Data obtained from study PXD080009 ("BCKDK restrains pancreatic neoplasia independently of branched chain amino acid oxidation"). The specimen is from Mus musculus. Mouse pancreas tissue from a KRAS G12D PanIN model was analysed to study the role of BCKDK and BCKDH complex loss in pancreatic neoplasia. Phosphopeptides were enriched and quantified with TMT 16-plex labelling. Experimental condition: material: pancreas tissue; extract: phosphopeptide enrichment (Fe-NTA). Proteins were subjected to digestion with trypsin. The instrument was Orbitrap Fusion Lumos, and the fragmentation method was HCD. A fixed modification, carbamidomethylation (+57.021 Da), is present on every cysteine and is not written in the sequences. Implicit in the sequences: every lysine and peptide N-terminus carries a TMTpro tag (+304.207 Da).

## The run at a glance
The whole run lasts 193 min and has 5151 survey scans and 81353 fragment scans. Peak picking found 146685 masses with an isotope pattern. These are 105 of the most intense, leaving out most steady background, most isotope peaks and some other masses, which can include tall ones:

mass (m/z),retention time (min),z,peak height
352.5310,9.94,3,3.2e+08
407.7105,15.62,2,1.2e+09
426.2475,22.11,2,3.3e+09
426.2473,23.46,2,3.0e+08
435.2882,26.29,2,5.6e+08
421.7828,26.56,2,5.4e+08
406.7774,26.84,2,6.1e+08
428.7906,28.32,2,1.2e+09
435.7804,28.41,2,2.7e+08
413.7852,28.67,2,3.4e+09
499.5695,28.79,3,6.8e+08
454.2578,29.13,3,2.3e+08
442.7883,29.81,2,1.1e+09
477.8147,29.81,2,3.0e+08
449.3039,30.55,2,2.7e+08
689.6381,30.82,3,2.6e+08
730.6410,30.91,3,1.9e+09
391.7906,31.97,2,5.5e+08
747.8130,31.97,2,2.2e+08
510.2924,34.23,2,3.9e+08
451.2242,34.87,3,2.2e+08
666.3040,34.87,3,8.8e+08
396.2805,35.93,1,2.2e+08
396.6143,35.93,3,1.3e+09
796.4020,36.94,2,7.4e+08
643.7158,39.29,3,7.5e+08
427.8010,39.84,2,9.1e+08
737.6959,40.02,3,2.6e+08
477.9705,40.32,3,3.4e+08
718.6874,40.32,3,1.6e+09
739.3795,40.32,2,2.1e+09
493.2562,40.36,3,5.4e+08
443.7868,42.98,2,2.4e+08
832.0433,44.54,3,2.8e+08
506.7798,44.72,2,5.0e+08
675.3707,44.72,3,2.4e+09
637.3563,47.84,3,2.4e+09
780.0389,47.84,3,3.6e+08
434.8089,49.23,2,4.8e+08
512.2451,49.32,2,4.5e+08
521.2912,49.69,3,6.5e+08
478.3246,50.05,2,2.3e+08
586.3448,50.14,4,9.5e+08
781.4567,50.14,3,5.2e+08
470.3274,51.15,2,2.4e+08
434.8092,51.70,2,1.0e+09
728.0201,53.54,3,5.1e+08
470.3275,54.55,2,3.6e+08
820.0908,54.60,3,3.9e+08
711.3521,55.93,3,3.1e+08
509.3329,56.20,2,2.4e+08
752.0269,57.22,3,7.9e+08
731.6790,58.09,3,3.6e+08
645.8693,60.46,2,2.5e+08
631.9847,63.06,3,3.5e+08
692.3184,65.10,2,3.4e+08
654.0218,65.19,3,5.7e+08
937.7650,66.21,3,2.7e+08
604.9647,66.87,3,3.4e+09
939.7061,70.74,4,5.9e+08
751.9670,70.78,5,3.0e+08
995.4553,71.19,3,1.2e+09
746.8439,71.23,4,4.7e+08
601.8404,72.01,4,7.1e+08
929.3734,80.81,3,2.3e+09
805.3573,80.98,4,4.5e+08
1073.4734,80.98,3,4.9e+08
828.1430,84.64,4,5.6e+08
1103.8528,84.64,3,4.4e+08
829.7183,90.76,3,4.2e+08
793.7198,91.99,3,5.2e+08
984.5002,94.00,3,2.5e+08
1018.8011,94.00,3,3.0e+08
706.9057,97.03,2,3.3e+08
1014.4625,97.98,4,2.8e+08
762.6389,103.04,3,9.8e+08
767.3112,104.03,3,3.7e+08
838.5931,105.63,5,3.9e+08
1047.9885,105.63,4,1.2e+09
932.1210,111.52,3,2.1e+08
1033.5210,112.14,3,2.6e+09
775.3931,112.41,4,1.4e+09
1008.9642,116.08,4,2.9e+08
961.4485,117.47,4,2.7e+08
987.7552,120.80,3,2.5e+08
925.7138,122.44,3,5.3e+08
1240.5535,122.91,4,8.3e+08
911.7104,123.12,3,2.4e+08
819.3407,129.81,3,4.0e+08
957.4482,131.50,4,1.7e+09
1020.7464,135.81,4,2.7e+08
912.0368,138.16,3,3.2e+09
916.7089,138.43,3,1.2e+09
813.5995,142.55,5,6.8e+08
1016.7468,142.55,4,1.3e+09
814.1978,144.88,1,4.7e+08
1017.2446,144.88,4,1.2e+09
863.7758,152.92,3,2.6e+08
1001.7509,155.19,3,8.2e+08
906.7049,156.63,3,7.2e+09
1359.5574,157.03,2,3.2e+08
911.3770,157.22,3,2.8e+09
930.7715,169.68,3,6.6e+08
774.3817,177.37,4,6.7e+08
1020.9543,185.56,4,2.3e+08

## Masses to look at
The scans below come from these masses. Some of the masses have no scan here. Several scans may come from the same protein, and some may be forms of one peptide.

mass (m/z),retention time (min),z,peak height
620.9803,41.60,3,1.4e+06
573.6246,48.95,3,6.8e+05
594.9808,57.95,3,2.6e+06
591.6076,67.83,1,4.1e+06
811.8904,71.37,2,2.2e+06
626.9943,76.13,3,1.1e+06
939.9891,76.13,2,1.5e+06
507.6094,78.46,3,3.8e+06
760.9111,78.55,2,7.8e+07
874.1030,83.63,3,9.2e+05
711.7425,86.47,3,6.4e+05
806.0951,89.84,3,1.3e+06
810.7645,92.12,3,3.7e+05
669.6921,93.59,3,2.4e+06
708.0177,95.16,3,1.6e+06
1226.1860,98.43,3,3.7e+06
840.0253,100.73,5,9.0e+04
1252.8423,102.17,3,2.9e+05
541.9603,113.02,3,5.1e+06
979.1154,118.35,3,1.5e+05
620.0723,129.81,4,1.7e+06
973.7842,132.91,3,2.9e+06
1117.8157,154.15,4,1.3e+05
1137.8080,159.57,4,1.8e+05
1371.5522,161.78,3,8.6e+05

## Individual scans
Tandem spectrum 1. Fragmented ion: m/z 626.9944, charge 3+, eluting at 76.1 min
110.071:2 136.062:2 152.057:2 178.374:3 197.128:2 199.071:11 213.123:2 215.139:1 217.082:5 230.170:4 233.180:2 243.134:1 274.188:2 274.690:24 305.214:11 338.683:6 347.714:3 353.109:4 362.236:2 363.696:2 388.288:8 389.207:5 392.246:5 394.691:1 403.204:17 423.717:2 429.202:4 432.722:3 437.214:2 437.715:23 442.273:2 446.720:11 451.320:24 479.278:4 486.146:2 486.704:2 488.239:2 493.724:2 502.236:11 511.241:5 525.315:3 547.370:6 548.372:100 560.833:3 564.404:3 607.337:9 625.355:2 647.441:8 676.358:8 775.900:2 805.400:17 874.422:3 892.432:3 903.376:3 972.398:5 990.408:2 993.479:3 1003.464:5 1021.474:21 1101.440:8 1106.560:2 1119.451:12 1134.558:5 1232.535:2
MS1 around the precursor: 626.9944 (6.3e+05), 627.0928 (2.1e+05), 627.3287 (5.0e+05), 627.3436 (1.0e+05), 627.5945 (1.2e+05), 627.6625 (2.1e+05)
Best candidate: SSQS(+79.97)ESEIVPK (high, 99%)
Peak identities:
ion	m/z
internal-VP	197.128
internal-ES-H2O	199.071
internal-EI-CO	215.139
internal-ES	217.082
internal-EI	243.134
y2^2+	274.690
tag ion	305.214
b1	392.246
y1	451.320
b2	479.278
y2	548.372
b3	607.337
y3	647.441
b4-H3PO4	676.358
b5-H3PO4	805.400
b6-H3PO4	892.432
b5	903.376
b6-H2O	972.398
b6	990.408
b7-H3PO4	1021.474
b7-H2O	1101.440
b7	1119.451
b8-H3PO4	1134.558
b8	1232.535

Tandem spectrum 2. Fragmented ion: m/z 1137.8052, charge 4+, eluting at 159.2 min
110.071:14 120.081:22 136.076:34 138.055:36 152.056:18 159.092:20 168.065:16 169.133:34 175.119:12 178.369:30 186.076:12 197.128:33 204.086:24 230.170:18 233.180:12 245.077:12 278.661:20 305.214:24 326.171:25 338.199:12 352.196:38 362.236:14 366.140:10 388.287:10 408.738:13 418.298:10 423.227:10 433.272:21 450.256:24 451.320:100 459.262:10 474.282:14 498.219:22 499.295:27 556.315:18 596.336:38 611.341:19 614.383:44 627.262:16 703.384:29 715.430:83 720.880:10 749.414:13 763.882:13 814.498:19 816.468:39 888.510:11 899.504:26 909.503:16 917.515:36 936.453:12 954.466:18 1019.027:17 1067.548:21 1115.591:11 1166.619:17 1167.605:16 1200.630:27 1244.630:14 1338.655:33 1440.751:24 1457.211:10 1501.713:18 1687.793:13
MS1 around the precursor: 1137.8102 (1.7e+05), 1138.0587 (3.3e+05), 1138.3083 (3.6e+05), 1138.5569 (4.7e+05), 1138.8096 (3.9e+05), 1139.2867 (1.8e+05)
Best candidate: GHGFITPADGGPDIFLHIS(+79.97)DVEGEYVPVEGDEVTYK (fairly high, 85%) / anything else (very low, 15%)
Peak identities:
ion	m/z
H immonium	110.071
F immonium	120.081
Y immonium	136.076
internal-VP-CO	169.133
internal-VP	197.128
internal-DE	245.077
b3^2+	278.661
tag ion	305.214
internal-PDI	326.171
b4^2+	352.196
b1	362.236
b5^2+	408.738
b6-H2O^2+	450.256
y1	451.320
b6^2+	459.262
internal-PVEGD	498.219
b2	499.295
b3	556.315
y2	614.383
internal-PVEGDE	627.262
b4	703.384
y3	715.430
y10^2+	720.880
b13^2+	763.882
y4	814.498
b5	816.468
b6-H2O	899.504
b6	917.515
b17^2+	1019.027
y7	1115.591
b20-H3PO4^2+	1167.605
b9	1200.630
y8	1244.630
y10	1440.751
Probably co-isolated: QYPCTLVGTWNTWYGEQDQAVHLWR, charge 3, m/z 1138.22; its peaks: y1 175.119, y3 474.282, b2 596.336, y4 611.341, y7 909.503, b5 954.466, b6 1067.548, b7 1166.619, y11 1338.655, y12 1501.713, y13 1687.793

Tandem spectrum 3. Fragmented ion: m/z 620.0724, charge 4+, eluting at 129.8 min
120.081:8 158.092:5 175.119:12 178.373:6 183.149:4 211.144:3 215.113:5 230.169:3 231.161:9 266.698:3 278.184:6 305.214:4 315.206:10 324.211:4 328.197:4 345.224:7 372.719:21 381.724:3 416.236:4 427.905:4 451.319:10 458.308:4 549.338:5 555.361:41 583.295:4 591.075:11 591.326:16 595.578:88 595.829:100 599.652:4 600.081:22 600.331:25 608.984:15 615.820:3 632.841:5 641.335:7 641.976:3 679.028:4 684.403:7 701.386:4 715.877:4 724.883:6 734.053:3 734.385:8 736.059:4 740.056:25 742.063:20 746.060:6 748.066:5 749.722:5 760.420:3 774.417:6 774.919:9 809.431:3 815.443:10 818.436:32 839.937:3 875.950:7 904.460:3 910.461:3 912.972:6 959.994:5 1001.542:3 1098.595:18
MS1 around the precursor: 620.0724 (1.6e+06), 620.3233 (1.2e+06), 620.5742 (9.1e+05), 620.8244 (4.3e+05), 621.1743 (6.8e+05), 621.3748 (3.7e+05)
Best candidate: RVS(+79.97)DSFFRPSVMEPILGR (fairly high, 90%) / RVSDS(+79.97)FFRPSVMEPILGR (very low, 10%)
Peak identities (first sequence):
ion	m/z
F immonium	120.081
y1-NH3	158.092
y1	175.119
internal-PI-CO	183.149
internal-PI	211.144
y2-NH3	215.113
b1^2+	231.161
y5^2+	278.184
tag ion	305.214
b3-H3PO4^2+	315.206
y3-NH3	328.197
y3	345.224
b4-H3PO4^2+	372.719
b5-H3PO4^2+	416.236
y4	458.308
y5	555.361
precursor-H3PO4^4+	595.578
precursor-H3PO4^4+ isotope	595.829
precursor-NH3^4+	615.820
y6	684.403
y12^2+	701.386
y13^2+	774.919
y14-H2O^2+	809.431
y7	815.443
y14^2+	818.436
y15^2+	875.950
y16-H3PO4^2+	910.461
b13-H3PO4^2+	912.972
y17-H3PO4^2+	959.994
y9	1001.542
y10	1098.595

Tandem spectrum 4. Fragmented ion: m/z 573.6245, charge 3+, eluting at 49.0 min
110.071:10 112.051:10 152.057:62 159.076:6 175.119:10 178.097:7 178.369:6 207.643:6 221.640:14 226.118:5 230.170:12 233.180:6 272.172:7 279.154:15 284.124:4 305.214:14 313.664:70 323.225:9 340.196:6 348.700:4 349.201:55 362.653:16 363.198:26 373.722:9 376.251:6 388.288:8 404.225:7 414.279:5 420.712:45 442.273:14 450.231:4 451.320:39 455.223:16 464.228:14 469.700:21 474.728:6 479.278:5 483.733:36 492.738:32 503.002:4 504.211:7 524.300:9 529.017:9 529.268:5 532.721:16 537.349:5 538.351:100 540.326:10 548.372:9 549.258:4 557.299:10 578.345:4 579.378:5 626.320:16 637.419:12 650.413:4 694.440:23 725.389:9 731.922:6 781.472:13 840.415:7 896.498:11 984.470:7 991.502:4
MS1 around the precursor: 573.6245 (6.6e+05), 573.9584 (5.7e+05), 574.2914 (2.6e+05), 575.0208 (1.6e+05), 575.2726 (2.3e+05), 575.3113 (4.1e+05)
Best candidate: HDS(+79.97)VDSGVSK (high, 99%)
Peak identities:
ion	m/z
H immonium	110.071
b1^2+	221.640
b2^2+	279.154
tag ion	305.214
b3-H3PO4^2+	313.664
b3^2+	362.653
b4-H3PO4^2+	363.198
a1	414.279
b5-H3PO4^2+	420.712
b1	442.273
y1	451.320
b6-H3PO4^2+	464.228
b5^2+	469.700
b7-H3PO4^2+	492.738
b6-H2O^2+	504.211
b7-H2O^2+	532.721
y2	538.351
b2	557.299
b3-H3PO4	626.320
y3	637.419
y4	694.440
b4-H3PO4	725.389
y5	781.472
b5-H3PO4	840.415
y6	896.498
b7-H3PO4	984.470

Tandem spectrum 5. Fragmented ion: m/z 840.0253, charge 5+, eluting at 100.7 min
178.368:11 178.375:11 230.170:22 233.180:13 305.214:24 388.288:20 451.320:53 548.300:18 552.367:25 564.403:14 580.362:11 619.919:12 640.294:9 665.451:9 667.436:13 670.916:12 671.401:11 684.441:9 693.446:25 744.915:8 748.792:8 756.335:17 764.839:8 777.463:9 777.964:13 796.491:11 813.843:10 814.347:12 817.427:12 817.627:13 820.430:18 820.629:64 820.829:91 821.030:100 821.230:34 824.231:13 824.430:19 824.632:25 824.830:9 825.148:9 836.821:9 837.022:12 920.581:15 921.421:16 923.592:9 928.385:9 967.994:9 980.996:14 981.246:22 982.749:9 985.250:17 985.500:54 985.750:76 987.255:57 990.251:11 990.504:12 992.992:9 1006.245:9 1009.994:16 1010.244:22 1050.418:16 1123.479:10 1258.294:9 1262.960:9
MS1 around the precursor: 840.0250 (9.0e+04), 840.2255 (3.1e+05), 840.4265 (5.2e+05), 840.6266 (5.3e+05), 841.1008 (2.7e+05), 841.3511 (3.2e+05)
Best candidate: unidentified

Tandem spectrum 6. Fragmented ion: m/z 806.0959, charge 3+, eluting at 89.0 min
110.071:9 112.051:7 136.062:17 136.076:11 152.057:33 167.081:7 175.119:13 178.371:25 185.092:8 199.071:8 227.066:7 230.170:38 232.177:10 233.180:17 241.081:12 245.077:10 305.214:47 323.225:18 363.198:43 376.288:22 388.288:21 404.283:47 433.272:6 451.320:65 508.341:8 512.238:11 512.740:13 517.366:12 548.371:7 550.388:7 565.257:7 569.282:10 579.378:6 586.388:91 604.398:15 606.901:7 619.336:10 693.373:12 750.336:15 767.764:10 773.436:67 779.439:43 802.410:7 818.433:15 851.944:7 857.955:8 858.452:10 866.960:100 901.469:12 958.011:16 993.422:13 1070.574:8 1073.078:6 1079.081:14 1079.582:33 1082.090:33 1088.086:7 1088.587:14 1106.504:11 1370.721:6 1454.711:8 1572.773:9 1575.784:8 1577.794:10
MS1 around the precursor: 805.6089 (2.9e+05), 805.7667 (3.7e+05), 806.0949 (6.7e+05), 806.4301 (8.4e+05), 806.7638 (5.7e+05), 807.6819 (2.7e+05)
Best candidate: VLS(+79.97)PPKLNEANSDTSR (high, 99%)
Peak identities:
ion	m/z
y1	175.119
tag ion	305.214
y3	363.198
a1	376.288
b1	404.283
b2	517.366
y5	565.257
b3-H3PO4	586.388
b6-H3PO4^2+	606.901
y7	750.336
precursor-H3PO4^3+	773.436
y12^2+	818.433
y13-H2O^2+	857.955
y13-NH3^2+	858.452
y13^2+	866.960
y14-H3PO4^2+	901.469
y15-H3PO4^2+	958.011
y9	993.422
y10	1106.504

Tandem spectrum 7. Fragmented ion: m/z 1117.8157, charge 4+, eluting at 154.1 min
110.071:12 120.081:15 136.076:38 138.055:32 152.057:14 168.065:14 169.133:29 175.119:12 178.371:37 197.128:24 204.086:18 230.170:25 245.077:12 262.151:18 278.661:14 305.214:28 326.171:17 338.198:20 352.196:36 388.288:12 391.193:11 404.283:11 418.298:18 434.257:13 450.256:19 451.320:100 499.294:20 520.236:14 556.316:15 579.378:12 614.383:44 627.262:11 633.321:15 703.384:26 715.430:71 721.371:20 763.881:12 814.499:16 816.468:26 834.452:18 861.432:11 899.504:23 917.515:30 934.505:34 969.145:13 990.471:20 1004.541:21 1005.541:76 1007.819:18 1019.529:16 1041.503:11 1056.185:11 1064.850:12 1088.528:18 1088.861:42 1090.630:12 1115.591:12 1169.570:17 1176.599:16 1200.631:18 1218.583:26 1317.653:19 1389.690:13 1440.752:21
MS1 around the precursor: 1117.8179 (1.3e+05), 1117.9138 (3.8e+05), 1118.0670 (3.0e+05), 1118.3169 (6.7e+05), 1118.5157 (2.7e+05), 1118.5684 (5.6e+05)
Relative to scan 2, the neutral mass is about 79.96 Da lighter. The peaks in common include that scan's b9, b13^2+, y1, y2, y3, y4, y7 and y10.
Best candidate: GHGFITPADGGPDIFLHISDVEGEYVPVEGDEVTYK (fairly high, 90%)
Peak identities:
ion	m/z
H immonium	110.071
F immonium	120.081
Y immonium	136.076
internal-VP-CO	169.133
internal-VP	197.128
internal-DE	245.077
b3^2+	278.661
tag ion	305.214
internal-PDI	326.171
b4^2+	352.196
b6-H2O^2+	450.256
y1	451.320
b2	499.294
b3	556.316
y2	614.383
internal-PVEGDE	627.262
b4	703.384
y3	715.430
b13^2+	763.881
y4	814.499
b5	816.468
b6-H2O	899.504
b6	917.515
y7	1115.591
b20^2+	1176.599
b9	1200.631
y10	1440.752

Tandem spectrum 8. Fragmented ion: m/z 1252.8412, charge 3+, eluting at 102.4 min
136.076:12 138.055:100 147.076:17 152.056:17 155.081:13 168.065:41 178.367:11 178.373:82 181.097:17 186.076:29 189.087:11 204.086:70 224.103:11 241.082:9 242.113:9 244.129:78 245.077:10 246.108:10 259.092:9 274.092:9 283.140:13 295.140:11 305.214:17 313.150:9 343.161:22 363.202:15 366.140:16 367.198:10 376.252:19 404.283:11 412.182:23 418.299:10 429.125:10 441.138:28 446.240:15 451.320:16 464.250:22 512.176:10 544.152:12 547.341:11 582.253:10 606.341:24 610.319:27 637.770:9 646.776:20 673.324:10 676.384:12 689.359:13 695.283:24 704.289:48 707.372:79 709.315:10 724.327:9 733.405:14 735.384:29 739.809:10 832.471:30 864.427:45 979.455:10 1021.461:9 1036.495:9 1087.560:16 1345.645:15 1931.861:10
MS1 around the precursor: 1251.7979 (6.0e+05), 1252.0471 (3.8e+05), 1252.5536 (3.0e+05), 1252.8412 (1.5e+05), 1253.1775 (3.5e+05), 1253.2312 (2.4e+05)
Best candidate: ATEEEDS(+79.97)DEDAVLAPSGVTGAGTGDEGDGQAPGST(+79.97) (medium, 65%) / ATEEEDS(+79.97)DEDAVLAPSGVTGAGTGDEGDGQAPGS(+79.97)T (very low, 20%)
Peak identities (first sequence):
ion	m/z
y2-H3PO4	189.087
y3-H3PO4	246.108
tag ion	305.214
y4-H3PO4	343.161
b1	376.252
y4	441.138
y5	512.176
b3	606.341
b4	735.384
b5	864.427
b6	979.455

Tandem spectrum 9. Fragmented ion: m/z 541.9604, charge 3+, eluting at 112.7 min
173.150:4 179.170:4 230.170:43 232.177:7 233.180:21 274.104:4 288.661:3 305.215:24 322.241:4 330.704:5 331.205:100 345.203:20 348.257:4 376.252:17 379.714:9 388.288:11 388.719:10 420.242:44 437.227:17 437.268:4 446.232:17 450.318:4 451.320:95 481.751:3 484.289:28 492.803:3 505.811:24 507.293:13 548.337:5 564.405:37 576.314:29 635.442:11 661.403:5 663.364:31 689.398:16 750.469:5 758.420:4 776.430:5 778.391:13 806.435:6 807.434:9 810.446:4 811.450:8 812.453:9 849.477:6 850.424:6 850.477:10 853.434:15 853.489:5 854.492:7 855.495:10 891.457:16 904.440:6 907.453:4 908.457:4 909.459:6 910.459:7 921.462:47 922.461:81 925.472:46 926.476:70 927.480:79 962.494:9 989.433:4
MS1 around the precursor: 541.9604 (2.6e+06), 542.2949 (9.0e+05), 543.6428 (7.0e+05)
Best candidate: AMS(+79.97)LSDALK (high, 99%)
Peak identities:
ion	m/z
internal-SDA	274.104
tag ion	305.215
a1	348.257
b1	376.252
y1	451.320
b2	507.293
y2	564.405
b3-H3PO4	576.314
y3	635.442
b4-H3PO4	689.398
y4	750.469
b5-H3PO4	776.430
b6-H3PO4	891.457
b7-H3PO4	962.494
b6	989.433

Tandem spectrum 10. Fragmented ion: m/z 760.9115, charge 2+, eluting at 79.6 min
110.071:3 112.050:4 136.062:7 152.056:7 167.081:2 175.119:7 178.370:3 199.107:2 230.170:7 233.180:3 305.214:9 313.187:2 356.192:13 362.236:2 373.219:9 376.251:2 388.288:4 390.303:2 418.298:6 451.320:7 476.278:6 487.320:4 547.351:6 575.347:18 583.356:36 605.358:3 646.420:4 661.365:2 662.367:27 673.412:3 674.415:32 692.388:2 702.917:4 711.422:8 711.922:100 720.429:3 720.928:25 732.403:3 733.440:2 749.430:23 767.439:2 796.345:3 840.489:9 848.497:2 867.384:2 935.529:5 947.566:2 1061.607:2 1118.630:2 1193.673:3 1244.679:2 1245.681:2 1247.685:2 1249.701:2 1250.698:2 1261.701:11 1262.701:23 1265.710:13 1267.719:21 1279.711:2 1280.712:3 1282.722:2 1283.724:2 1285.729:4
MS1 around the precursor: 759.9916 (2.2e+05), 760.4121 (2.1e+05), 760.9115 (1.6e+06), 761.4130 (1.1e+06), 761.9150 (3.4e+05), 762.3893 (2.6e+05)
Best candidate: GNVVPS(+79.97)PLPTR (high, 99%)
Peak identities:
ion	m/z
y1	175.119
internal-PT	199.107
tag ion	305.214
internal-NVV	313.187
y3-NH3	356.192
b1	362.236
y3	373.219
b2	476.278
a3	547.351
b3	575.347
y5	583.356
a4	646.420
b4	674.415
precursor-H3PO4^2+	711.922
y7-H3PO4	749.430
b6-H3PO4	840.489
y8-H3PO4	848.497
y9-H3PO4	947.566
y10-H3PO4	1061.607

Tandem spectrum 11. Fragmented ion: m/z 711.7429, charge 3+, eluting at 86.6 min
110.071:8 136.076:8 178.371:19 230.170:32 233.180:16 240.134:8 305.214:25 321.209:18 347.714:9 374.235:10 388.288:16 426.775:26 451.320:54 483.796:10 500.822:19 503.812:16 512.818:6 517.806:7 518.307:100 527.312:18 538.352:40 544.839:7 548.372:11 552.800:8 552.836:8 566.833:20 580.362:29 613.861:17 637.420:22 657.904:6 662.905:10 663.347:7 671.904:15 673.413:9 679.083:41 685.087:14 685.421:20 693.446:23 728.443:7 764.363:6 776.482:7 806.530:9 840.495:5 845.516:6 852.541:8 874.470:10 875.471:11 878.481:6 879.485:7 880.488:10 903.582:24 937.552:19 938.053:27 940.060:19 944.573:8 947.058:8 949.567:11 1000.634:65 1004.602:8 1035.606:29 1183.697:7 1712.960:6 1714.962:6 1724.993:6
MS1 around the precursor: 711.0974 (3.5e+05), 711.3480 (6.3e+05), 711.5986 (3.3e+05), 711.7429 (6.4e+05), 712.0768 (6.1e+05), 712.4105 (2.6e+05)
Best candidate: KDGGS(+79.97)PPLLEK (high, 99%)
Peak identities:
ion	m/z
tag ion	305.214
b2^2+	426.775
y1	451.320
b4^2+	483.796
y6^2+	500.822
b5-H3PO4^2+	518.307
b6-H3PO4^2+	566.833
y2	580.362
b8-H3PO4^2+	671.904
precursor-H3PO4^3+	679.083
y3	693.446
b9-H3PO4^2+	728.443
y4	806.530
b2	852.541
y5	903.582
b4-NH3	949.567
y6	1000.634
b5-H3PO4	1035.606
y9-H3PO4	1183.697

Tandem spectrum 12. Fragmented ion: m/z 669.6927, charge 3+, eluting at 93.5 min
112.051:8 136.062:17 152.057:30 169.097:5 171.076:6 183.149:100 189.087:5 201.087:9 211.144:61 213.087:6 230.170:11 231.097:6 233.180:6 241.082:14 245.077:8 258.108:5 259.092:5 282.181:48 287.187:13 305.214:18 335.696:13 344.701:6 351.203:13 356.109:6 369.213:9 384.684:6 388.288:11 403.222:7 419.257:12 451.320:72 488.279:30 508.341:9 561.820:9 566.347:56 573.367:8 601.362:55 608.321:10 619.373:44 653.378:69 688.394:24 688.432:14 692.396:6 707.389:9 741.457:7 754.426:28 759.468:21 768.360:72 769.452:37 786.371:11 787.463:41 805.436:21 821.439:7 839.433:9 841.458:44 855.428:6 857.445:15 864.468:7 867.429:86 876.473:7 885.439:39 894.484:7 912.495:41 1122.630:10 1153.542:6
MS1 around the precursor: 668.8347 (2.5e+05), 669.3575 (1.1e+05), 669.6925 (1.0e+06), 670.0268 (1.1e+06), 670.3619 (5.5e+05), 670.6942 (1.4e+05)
Best candidate: NS(+79.97)ISVPIASTSDK (high, 98%)
Peak identities:
ion	m/z
internal-ST-H2O	171.076
internal-PI-CO	183.149
internal-ST	189.087
internal-PI	211.144
internal-PIA	282.181
tag ion	305.214
internal-PIAS	369.213
b1	419.257
y1	451.320
b2-H3PO4	488.279
y8^2+	561.820
y2	566.347
b3-H3PO4	601.362
y3	653.378
b4-H3PO4	688.394
y4	754.426
b4-H2O	768.360
b4	786.371
b5-H3PO4	787.463
y5	841.458
a5	857.445
b5-H2O	867.429
b5	885.439
y6-H2O	894.484
y6	912.495
y8	1122.630

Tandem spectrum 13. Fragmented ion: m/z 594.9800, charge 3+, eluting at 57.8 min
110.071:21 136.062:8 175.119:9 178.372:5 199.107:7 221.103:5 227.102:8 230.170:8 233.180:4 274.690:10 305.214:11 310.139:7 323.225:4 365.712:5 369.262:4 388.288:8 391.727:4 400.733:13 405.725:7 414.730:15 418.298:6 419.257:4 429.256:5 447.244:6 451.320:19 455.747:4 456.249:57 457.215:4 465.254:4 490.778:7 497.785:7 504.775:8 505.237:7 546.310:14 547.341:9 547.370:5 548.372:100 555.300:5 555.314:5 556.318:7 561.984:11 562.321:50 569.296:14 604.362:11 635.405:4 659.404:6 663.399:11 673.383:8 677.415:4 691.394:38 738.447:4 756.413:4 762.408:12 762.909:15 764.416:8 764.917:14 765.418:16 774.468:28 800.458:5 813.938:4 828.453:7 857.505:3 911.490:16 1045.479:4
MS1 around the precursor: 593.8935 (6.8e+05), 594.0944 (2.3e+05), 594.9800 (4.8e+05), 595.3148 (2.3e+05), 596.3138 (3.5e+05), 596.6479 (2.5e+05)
Best candidate: LEGSHT(+79.97)PEPK (high, 99%)
Peak identities:
ion	m/z
H immonium	110.071
internal-PE-CO	199.107
internal-PE	227.102
y2^2+	274.690
tag ion	305.214
b5-H2O^2+	405.725
b5^2+	414.730
b1	418.298
y5-H3PO4^2+	429.256
y1	451.320
b6-H3PO4^2+	456.249
y6-H3PO4^2+	497.785
b7-H3PO4^2+	504.775
b6^2+	505.237
b2	547.341
y2	548.372
precursor-H3PO4^3+	562.321
b8-H3PO4^2+	569.296
b3	604.362
y3-H2O	659.404
a4	663.399
b4-H2O	673.383
y3	677.415
b4	691.394
y4	774.468
a5	800.458
b5	828.453
y5-H3PO4	857.505
b6-H3PO4	911.490

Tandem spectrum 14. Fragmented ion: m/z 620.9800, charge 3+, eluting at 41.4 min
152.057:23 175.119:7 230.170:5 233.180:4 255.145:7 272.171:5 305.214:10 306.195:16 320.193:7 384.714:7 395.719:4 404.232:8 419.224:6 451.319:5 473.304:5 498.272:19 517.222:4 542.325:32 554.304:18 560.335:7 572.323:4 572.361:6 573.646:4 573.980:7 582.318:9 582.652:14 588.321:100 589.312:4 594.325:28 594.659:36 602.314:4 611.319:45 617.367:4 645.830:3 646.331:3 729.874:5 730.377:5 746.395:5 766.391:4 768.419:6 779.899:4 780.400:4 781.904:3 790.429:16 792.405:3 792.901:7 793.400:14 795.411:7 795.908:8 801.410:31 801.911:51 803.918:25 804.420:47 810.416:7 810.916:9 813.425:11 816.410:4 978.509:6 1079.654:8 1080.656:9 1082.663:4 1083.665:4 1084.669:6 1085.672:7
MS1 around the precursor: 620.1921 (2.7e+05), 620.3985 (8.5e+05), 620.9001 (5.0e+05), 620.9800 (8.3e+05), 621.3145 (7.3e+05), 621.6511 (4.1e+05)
Best candidate: PAS(+79.97)PESTPRPGQPR (high, 99%)
Peak identities:
ion	m/z
y1	175.119
y2-NH3	255.145
y2	272.171
tag ion	305.214
y7-NH3^2+	395.719
y7^2+	404.232
b2	473.304
y9^2+	498.272
b3-H3PO4	542.325
y5	554.304
precursor-H3PO4^3+	588.321
y11-H2O^2+	602.314
y11^2+	611.319
y12-H3PO4^2+	645.830
y12-H3PO4^2+ isotope	646.331
b12-H3PO4^2+	746.395
b5-H3PO4	768.419
y7-NH3	790.429
y9-NH3	978.509

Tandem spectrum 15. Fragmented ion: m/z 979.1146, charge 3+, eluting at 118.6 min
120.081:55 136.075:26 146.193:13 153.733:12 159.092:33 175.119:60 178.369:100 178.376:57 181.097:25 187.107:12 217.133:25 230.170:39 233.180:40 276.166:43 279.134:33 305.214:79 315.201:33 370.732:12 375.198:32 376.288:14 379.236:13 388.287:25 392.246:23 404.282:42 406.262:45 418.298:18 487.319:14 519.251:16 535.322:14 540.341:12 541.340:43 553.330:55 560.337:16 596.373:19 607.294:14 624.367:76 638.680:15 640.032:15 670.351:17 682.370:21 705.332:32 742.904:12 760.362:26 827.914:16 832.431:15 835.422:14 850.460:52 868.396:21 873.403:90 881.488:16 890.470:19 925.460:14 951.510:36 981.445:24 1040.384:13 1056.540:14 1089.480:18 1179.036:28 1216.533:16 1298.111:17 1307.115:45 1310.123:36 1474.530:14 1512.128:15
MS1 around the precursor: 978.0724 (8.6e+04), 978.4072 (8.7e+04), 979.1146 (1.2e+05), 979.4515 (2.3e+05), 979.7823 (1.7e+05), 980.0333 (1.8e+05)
Best candidate: LS(+79.97)LM(+15.99)EPESEFRDIDNPSAEAER (fairly high, 90%)
Peak identities:
ion	m/z
F immonium	120.081
y1	175.119
y5-H2O^2+	279.134
tag ion	305.214
y3	375.198
b1	418.298
b2-H3PO4	487.319
y13^2+	760.362
y15^2+	868.396
y8	873.403
b13-H3PO4^2+	925.460
y17^2+	981.445
y11	1216.533

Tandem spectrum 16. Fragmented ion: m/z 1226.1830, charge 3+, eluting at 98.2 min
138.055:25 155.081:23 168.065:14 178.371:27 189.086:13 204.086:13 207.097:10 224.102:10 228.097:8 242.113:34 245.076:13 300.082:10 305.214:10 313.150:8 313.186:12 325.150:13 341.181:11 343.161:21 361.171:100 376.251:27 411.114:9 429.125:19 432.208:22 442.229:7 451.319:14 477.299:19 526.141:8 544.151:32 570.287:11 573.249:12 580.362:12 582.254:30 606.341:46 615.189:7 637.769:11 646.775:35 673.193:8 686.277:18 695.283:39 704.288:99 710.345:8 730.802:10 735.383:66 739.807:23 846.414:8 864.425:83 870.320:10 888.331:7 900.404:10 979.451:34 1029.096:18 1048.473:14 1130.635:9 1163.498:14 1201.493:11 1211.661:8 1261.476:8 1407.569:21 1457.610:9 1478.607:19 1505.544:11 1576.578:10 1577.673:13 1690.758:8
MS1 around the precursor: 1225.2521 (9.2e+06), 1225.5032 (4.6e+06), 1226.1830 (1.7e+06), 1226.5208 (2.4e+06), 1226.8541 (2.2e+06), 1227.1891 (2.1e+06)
Best candidate: ATEEEDS(+79.97)DEDAVLAPSGVTGAGTGDEGDGQAPGST (fairly high, 90%)
Peak identities:
ion	m/z
internal-PG	155.081
y2-H2O	189.086
y2	207.097
internal-PSG-H2O	224.102
internal-PSG	242.113
internal-ED	245.076
tag ion	305.214
internal-APSG	313.150
internal-PSGV	341.181
y4-H2O	343.161
y4	361.171
b1	376.251
y5	432.208
internal-PSGVT	442.229
b2	477.299
b3	606.341
b4	735.383
b5-H2O	846.414
b5	864.425
b6	979.451
b7-H3PO4	1048.473
b8-H3PO4	1163.498
b8	1261.476
b10-H3PO4	1407.569
b11-H3PO4	1478.607
b10	1505.544
b11	1576.578
b12-H3PO4	1577.673
b13-H3PO4	1690.758

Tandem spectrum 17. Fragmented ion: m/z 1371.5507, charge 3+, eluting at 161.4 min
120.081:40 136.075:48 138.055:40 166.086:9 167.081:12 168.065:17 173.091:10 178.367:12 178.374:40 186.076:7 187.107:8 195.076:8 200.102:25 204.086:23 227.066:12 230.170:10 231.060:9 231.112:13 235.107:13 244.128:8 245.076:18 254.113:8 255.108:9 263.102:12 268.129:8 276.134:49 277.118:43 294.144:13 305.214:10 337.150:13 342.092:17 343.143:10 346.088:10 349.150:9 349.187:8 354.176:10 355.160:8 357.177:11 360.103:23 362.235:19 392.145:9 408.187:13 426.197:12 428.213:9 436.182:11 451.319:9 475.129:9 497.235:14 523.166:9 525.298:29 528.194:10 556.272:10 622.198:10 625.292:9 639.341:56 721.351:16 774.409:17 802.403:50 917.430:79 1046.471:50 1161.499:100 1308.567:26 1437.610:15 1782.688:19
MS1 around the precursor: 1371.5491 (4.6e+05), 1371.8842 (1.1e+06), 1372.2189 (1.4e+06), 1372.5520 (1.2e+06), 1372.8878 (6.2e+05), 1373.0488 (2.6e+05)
Best candidate: GYNYDEDFEDDDLYGQS(+79.97)VEDDYCISPSTAAQF (medium, 70%) / GYNYDEDFEDDDLY(+79.97)GQSVEDDYCISPSTAAQF (very low, 10%) / GYNYDEDFEDDDLYGQSVEDDYCIS(+79.97)PSTAAQF (very low, 10%)
Peak identities (first sequence):
ion	m/z
F immonium	120.081
Y immonium	136.075
y1	166.086
internal-TA	173.091
internal-AQ	200.102
internal-DE-H2O	227.066
internal-DD	231.060
internal-DF-CO	235.107
internal-TAA	244.128
internal-DE	245.076
internal-DF	263.102
y2-H2O	276.134
y2-NH3	277.118
y2	294.144
tag ion	305.214
internal-DED-H2O	342.092
internal-DDD	346.088
internal-YGQ	349.150
internal-PSTA	357.177
internal-DED	360.103
b1	362.235
internal-EDF	392.145
internal-PSTAA	428.213
internal-EDDD	475.129
internal-YDED	523.166
b2	525.298
internal-PSTAAQ	556.272
b3	639.341
y7	721.351
a4	774.409
b4	802.403
b5	917.430
b6	1046.471
b7	1161.499
b8	1308.567
b9	1437.610
b12	1782.688

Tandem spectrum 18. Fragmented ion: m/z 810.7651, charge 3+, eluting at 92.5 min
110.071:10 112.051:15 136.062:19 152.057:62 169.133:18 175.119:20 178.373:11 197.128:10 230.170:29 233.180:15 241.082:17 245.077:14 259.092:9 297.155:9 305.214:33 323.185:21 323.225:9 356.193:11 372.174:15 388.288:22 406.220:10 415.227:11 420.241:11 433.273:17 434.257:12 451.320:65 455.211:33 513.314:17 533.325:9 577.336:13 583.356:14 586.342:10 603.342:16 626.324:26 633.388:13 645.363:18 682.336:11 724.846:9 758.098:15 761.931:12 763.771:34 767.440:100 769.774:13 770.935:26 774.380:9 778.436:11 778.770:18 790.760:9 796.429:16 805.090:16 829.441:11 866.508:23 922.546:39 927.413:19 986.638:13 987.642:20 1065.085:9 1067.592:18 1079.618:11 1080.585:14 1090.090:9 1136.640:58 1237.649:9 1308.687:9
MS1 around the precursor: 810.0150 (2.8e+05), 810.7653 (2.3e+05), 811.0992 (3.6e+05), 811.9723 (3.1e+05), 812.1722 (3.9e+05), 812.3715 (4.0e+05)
Best candidate: DRS(+79.97)PSPLRGNVVPSPLPTR isolated at M+1 (medium, 80%) / anything else (very low, 20%)
Peak identities:
ion	m/z
y1	175.119
tag ion	305.214
b3-H3PO4^2+	323.185
y3-NH3	356.193
b3^2+	372.174
b5-H3PO4^2+	415.227
b1	420.241
b5-H2O^2+	455.211
y5	583.356
b3-H3PO4	645.363
y7	767.440
b5-H3PO4	829.441
y8	866.508
y10	1079.618
y11	1136.640

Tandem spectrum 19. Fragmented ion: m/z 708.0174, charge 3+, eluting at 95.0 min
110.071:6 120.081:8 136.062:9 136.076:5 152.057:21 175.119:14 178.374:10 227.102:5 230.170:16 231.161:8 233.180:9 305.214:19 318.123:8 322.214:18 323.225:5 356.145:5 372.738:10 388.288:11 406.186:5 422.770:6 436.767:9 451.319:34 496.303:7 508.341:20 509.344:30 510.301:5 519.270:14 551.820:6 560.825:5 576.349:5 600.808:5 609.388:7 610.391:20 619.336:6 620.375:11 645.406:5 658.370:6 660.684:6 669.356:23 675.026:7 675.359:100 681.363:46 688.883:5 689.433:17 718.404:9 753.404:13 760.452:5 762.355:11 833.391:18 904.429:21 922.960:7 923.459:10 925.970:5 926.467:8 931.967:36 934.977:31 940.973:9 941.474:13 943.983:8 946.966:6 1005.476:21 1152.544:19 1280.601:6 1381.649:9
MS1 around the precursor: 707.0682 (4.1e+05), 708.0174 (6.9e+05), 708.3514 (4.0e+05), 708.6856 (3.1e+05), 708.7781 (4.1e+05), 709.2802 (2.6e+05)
Best candidate: RLS(+79.97)TQFTAANELACR (high, 98%)
Peak identities:
ion	m/z
F immonium	120.081
y1	175.119
b1^2+	231.161
tag ion	305.214
y2-NH3	318.123
b3-H3PO4^2+	322.214
b4-H3PO4^2+	372.738
y3	406.186
b5-H3PO4^2+	436.767
b6-H3PO4^2+	510.301
y4	519.270
b7-H3PO4^2+	560.825
b7-H2O^2+	600.808
precursor-H3PO4^3+	675.359
b10-H3PO4^2+	688.883
b11-H3PO4^2+	753.404
y6	762.355
y7	833.391
y8	904.429
y9	1005.476
y10	1152.544
y11	1280.601
y12	1381.649

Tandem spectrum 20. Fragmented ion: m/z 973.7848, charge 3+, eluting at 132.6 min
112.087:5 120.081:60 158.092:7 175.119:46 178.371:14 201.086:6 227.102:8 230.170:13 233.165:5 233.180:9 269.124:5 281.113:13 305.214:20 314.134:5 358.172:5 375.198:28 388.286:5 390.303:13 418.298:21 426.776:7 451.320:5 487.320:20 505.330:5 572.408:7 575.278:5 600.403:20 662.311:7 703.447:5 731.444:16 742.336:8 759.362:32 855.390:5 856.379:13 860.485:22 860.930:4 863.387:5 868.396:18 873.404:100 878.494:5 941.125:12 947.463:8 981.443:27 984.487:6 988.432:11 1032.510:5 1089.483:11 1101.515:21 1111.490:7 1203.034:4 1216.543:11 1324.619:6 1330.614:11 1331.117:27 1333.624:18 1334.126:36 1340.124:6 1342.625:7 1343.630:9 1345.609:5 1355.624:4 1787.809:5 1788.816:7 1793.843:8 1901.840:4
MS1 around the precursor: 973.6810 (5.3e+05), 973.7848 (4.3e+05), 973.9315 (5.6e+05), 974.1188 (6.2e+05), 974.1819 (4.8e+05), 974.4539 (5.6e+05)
Compared with scan 15, this peptide measures about 15.99 Da lighter. The peaks in common include that scan's b1, y1, y3, y8, y11, y15^2+ and y17^2+.
Best candidate: LS(+79.97)LMEPESEFRDIDNPSAEAER (high, 99%)
Peak identities:
ion	m/z
R-NH3 immonium	112.087
F immonium	120.081
y1-NH3	158.092
y1	175.119
internal-AE	201.086
internal-EP	227.102
tag ion	305.214
internal-PES	314.134
y3-NH3	358.172
y3	375.198
a1	390.303
b1	418.298
b2-H3PO4	487.320
y5	575.278
b3-H3PO4	600.403
y6	662.311
b4-H3PO4	731.444
y7-NH3	742.336
y7	759.362
y8-H2O	855.390
y8-NH3	856.379
b5-H3PO4	860.485
b12-H3PO4^2+	860.930
y15^2+	868.396
y8	873.404
precursor-H3PO4^3+	941.125
y17^2+	981.443
y9	988.432
y10	1101.515
y19^2+	1111.490
y11	1216.543
y12-NH3	1355.624

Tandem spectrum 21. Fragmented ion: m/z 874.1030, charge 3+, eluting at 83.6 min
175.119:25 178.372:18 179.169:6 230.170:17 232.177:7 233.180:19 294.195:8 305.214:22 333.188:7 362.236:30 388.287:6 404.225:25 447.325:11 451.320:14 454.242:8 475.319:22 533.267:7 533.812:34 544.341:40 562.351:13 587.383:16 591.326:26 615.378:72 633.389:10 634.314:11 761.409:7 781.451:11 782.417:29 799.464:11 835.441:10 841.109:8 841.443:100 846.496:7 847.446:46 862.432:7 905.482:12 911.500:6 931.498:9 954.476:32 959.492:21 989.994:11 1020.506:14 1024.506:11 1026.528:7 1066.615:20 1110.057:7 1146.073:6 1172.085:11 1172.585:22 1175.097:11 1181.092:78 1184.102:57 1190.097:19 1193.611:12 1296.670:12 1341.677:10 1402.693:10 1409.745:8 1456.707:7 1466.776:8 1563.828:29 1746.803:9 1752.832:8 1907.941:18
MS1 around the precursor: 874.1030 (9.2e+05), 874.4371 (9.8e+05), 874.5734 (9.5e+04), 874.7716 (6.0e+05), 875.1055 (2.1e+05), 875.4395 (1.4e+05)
Best candidate: GLS(+79.97)APSCPGLDDKTEASAR (low, 55%) / GLSAPS(+79.97)CPGLDDKTEASAR (low, 40%)
Peak identities (first sequence):
ion	m/z
y1	175.119
tag ion	305.214
y3	333.188
b1	362.236
y4	404.225
a2	447.325
b2	475.319
y5	533.267
y7^2+	533.812
b3-H3PO4	544.341
y8^2+	591.326
b4-H3PO4	615.378
y6	634.314
y12^2+	782.417
b6-H3PO4	799.464
precursor-H3PO4^3+	841.443
y13^2+	862.432
y15^2+	954.476
b7-H3PO4	959.492
y16^2+	989.994
y17-H3PO4^2+	1024.506
y7	1066.615
y9	1296.670
b11-H3PO4	1341.677
y10	1409.745
b12-H3PO4	1456.707
y11	1466.776
y12	1563.828
y15	1907.941

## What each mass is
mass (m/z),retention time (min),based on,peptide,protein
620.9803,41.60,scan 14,PAS(+79.97)PESTPRPGQPR,Plin1
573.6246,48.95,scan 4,HDS(+79.97)VDSGVSK,Gpbp1l1
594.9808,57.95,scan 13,LEGSHT(+79.97)PEPK,Gpbp1l1
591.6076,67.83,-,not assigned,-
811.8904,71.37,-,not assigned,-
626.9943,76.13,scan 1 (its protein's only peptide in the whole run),SSQS(+79.97)ESEIVPK,Hbs1l (rests on one peptide)
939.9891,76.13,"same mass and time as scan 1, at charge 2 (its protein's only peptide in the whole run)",SSQS(+79.97)ESEIVPK,Hbs1l (rests on one peptide)
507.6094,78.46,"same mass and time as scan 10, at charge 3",GNVVPS(+79.97)PLPTR,Carhsp1
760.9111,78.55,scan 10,GNVVPS(+79.97)PLPTR,Carhsp1
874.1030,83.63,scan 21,GLS(+79.97)APSCPGLDDKTEASAR (site uncertain),Plin1
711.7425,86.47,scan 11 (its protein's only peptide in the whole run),KDGGS(+79.97)PPLLEK,Bcor (rests on one peptide)
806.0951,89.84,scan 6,VLS(+79.97)PPKLNEANSDTSR,Ranbp3
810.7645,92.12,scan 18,DRS(+79.97)PSPLRGNVVPSPLPTR isolated at M+1 (uncertain),"Carhsp1, if the peptide is right"
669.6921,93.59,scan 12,NS(+79.97)ISVPIASTSDK,Plin1
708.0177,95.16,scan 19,RLS(+79.97)TQFTAANELACR,Plin1
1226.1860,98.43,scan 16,ATEEEDS(+79.97)DEDAVLAPSGVTGAGTGDEGDGQAPGST,Ranbp3
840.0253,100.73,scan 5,not assigned,-
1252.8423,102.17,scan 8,ATEEEDS(+79.97)DEDAVLAPSGVTGAGTGDEGDGQAPGST(+79.97) (site uncertain),Ranbp3
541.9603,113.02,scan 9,AMS(+79.97)LSDALK,Plin1
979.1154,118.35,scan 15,LS(+79.97)LM(+15.99)EPESEFRDIDNPSAEAER,Plin1
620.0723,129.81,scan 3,RVS(+79.97)DSFFRPSVMEPILGR (site uncertain),Plin1
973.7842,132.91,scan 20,LS(+79.97)LMEPESEFRDIDNPSAEAER,Plin1
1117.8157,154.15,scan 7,GHGFITPADGGPDIFLHISDVEGEYVPVEGDEVTYK,Carhsp1
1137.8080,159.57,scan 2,GHGFITPADGGPDIFLHIS(+79.97)DVEGEYVPVEGDEVTYK,Carhsp1
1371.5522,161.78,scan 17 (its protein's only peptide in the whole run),GYNYDEDFEDDDLYGQS(+79.97)VEDDYCISPSTAAQF (site uncertain),Hbs1l (rests on one peptide)

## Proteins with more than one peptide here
- Scans 1 and 17: 2 peptides of HBS1-like protein (Hbs1l, Q69ZS7). These scans cover residues 9-40 and 147-157 of its 682 residues.
- Scans 2, 7 and 10: 2 peptides of Calcium-regulated heat stable protein 1 (Carhsp1, Q9CR86). These scans cover residues 37-47 and 76-111 of its 148 residues. Scan 18 may belong here too.
- Scans 3, 9, 12, 14, 15, 19, 20 and 21: 7 peptides of Perilipin-1 (Plin1, Q8CGN5). These scans cover residues 79-93, 129-141, 382-390, 409-430, 437-450, 458-476 and 490-507 of its 517 residues.
- Scans 4 and 13: 2 peptides of Vasculin-like protein 1 (Gpbp1l1, Q6NZP2). These scans cover residues 74-83 and 348-357 of its 473 residues.
- Scans 6, 8 and 16: 2 peptides of Ran-binding protein 3 (Ranbp3, Q9CT10). These scans cover residues 255-270 and 457-491 of its 491 residues.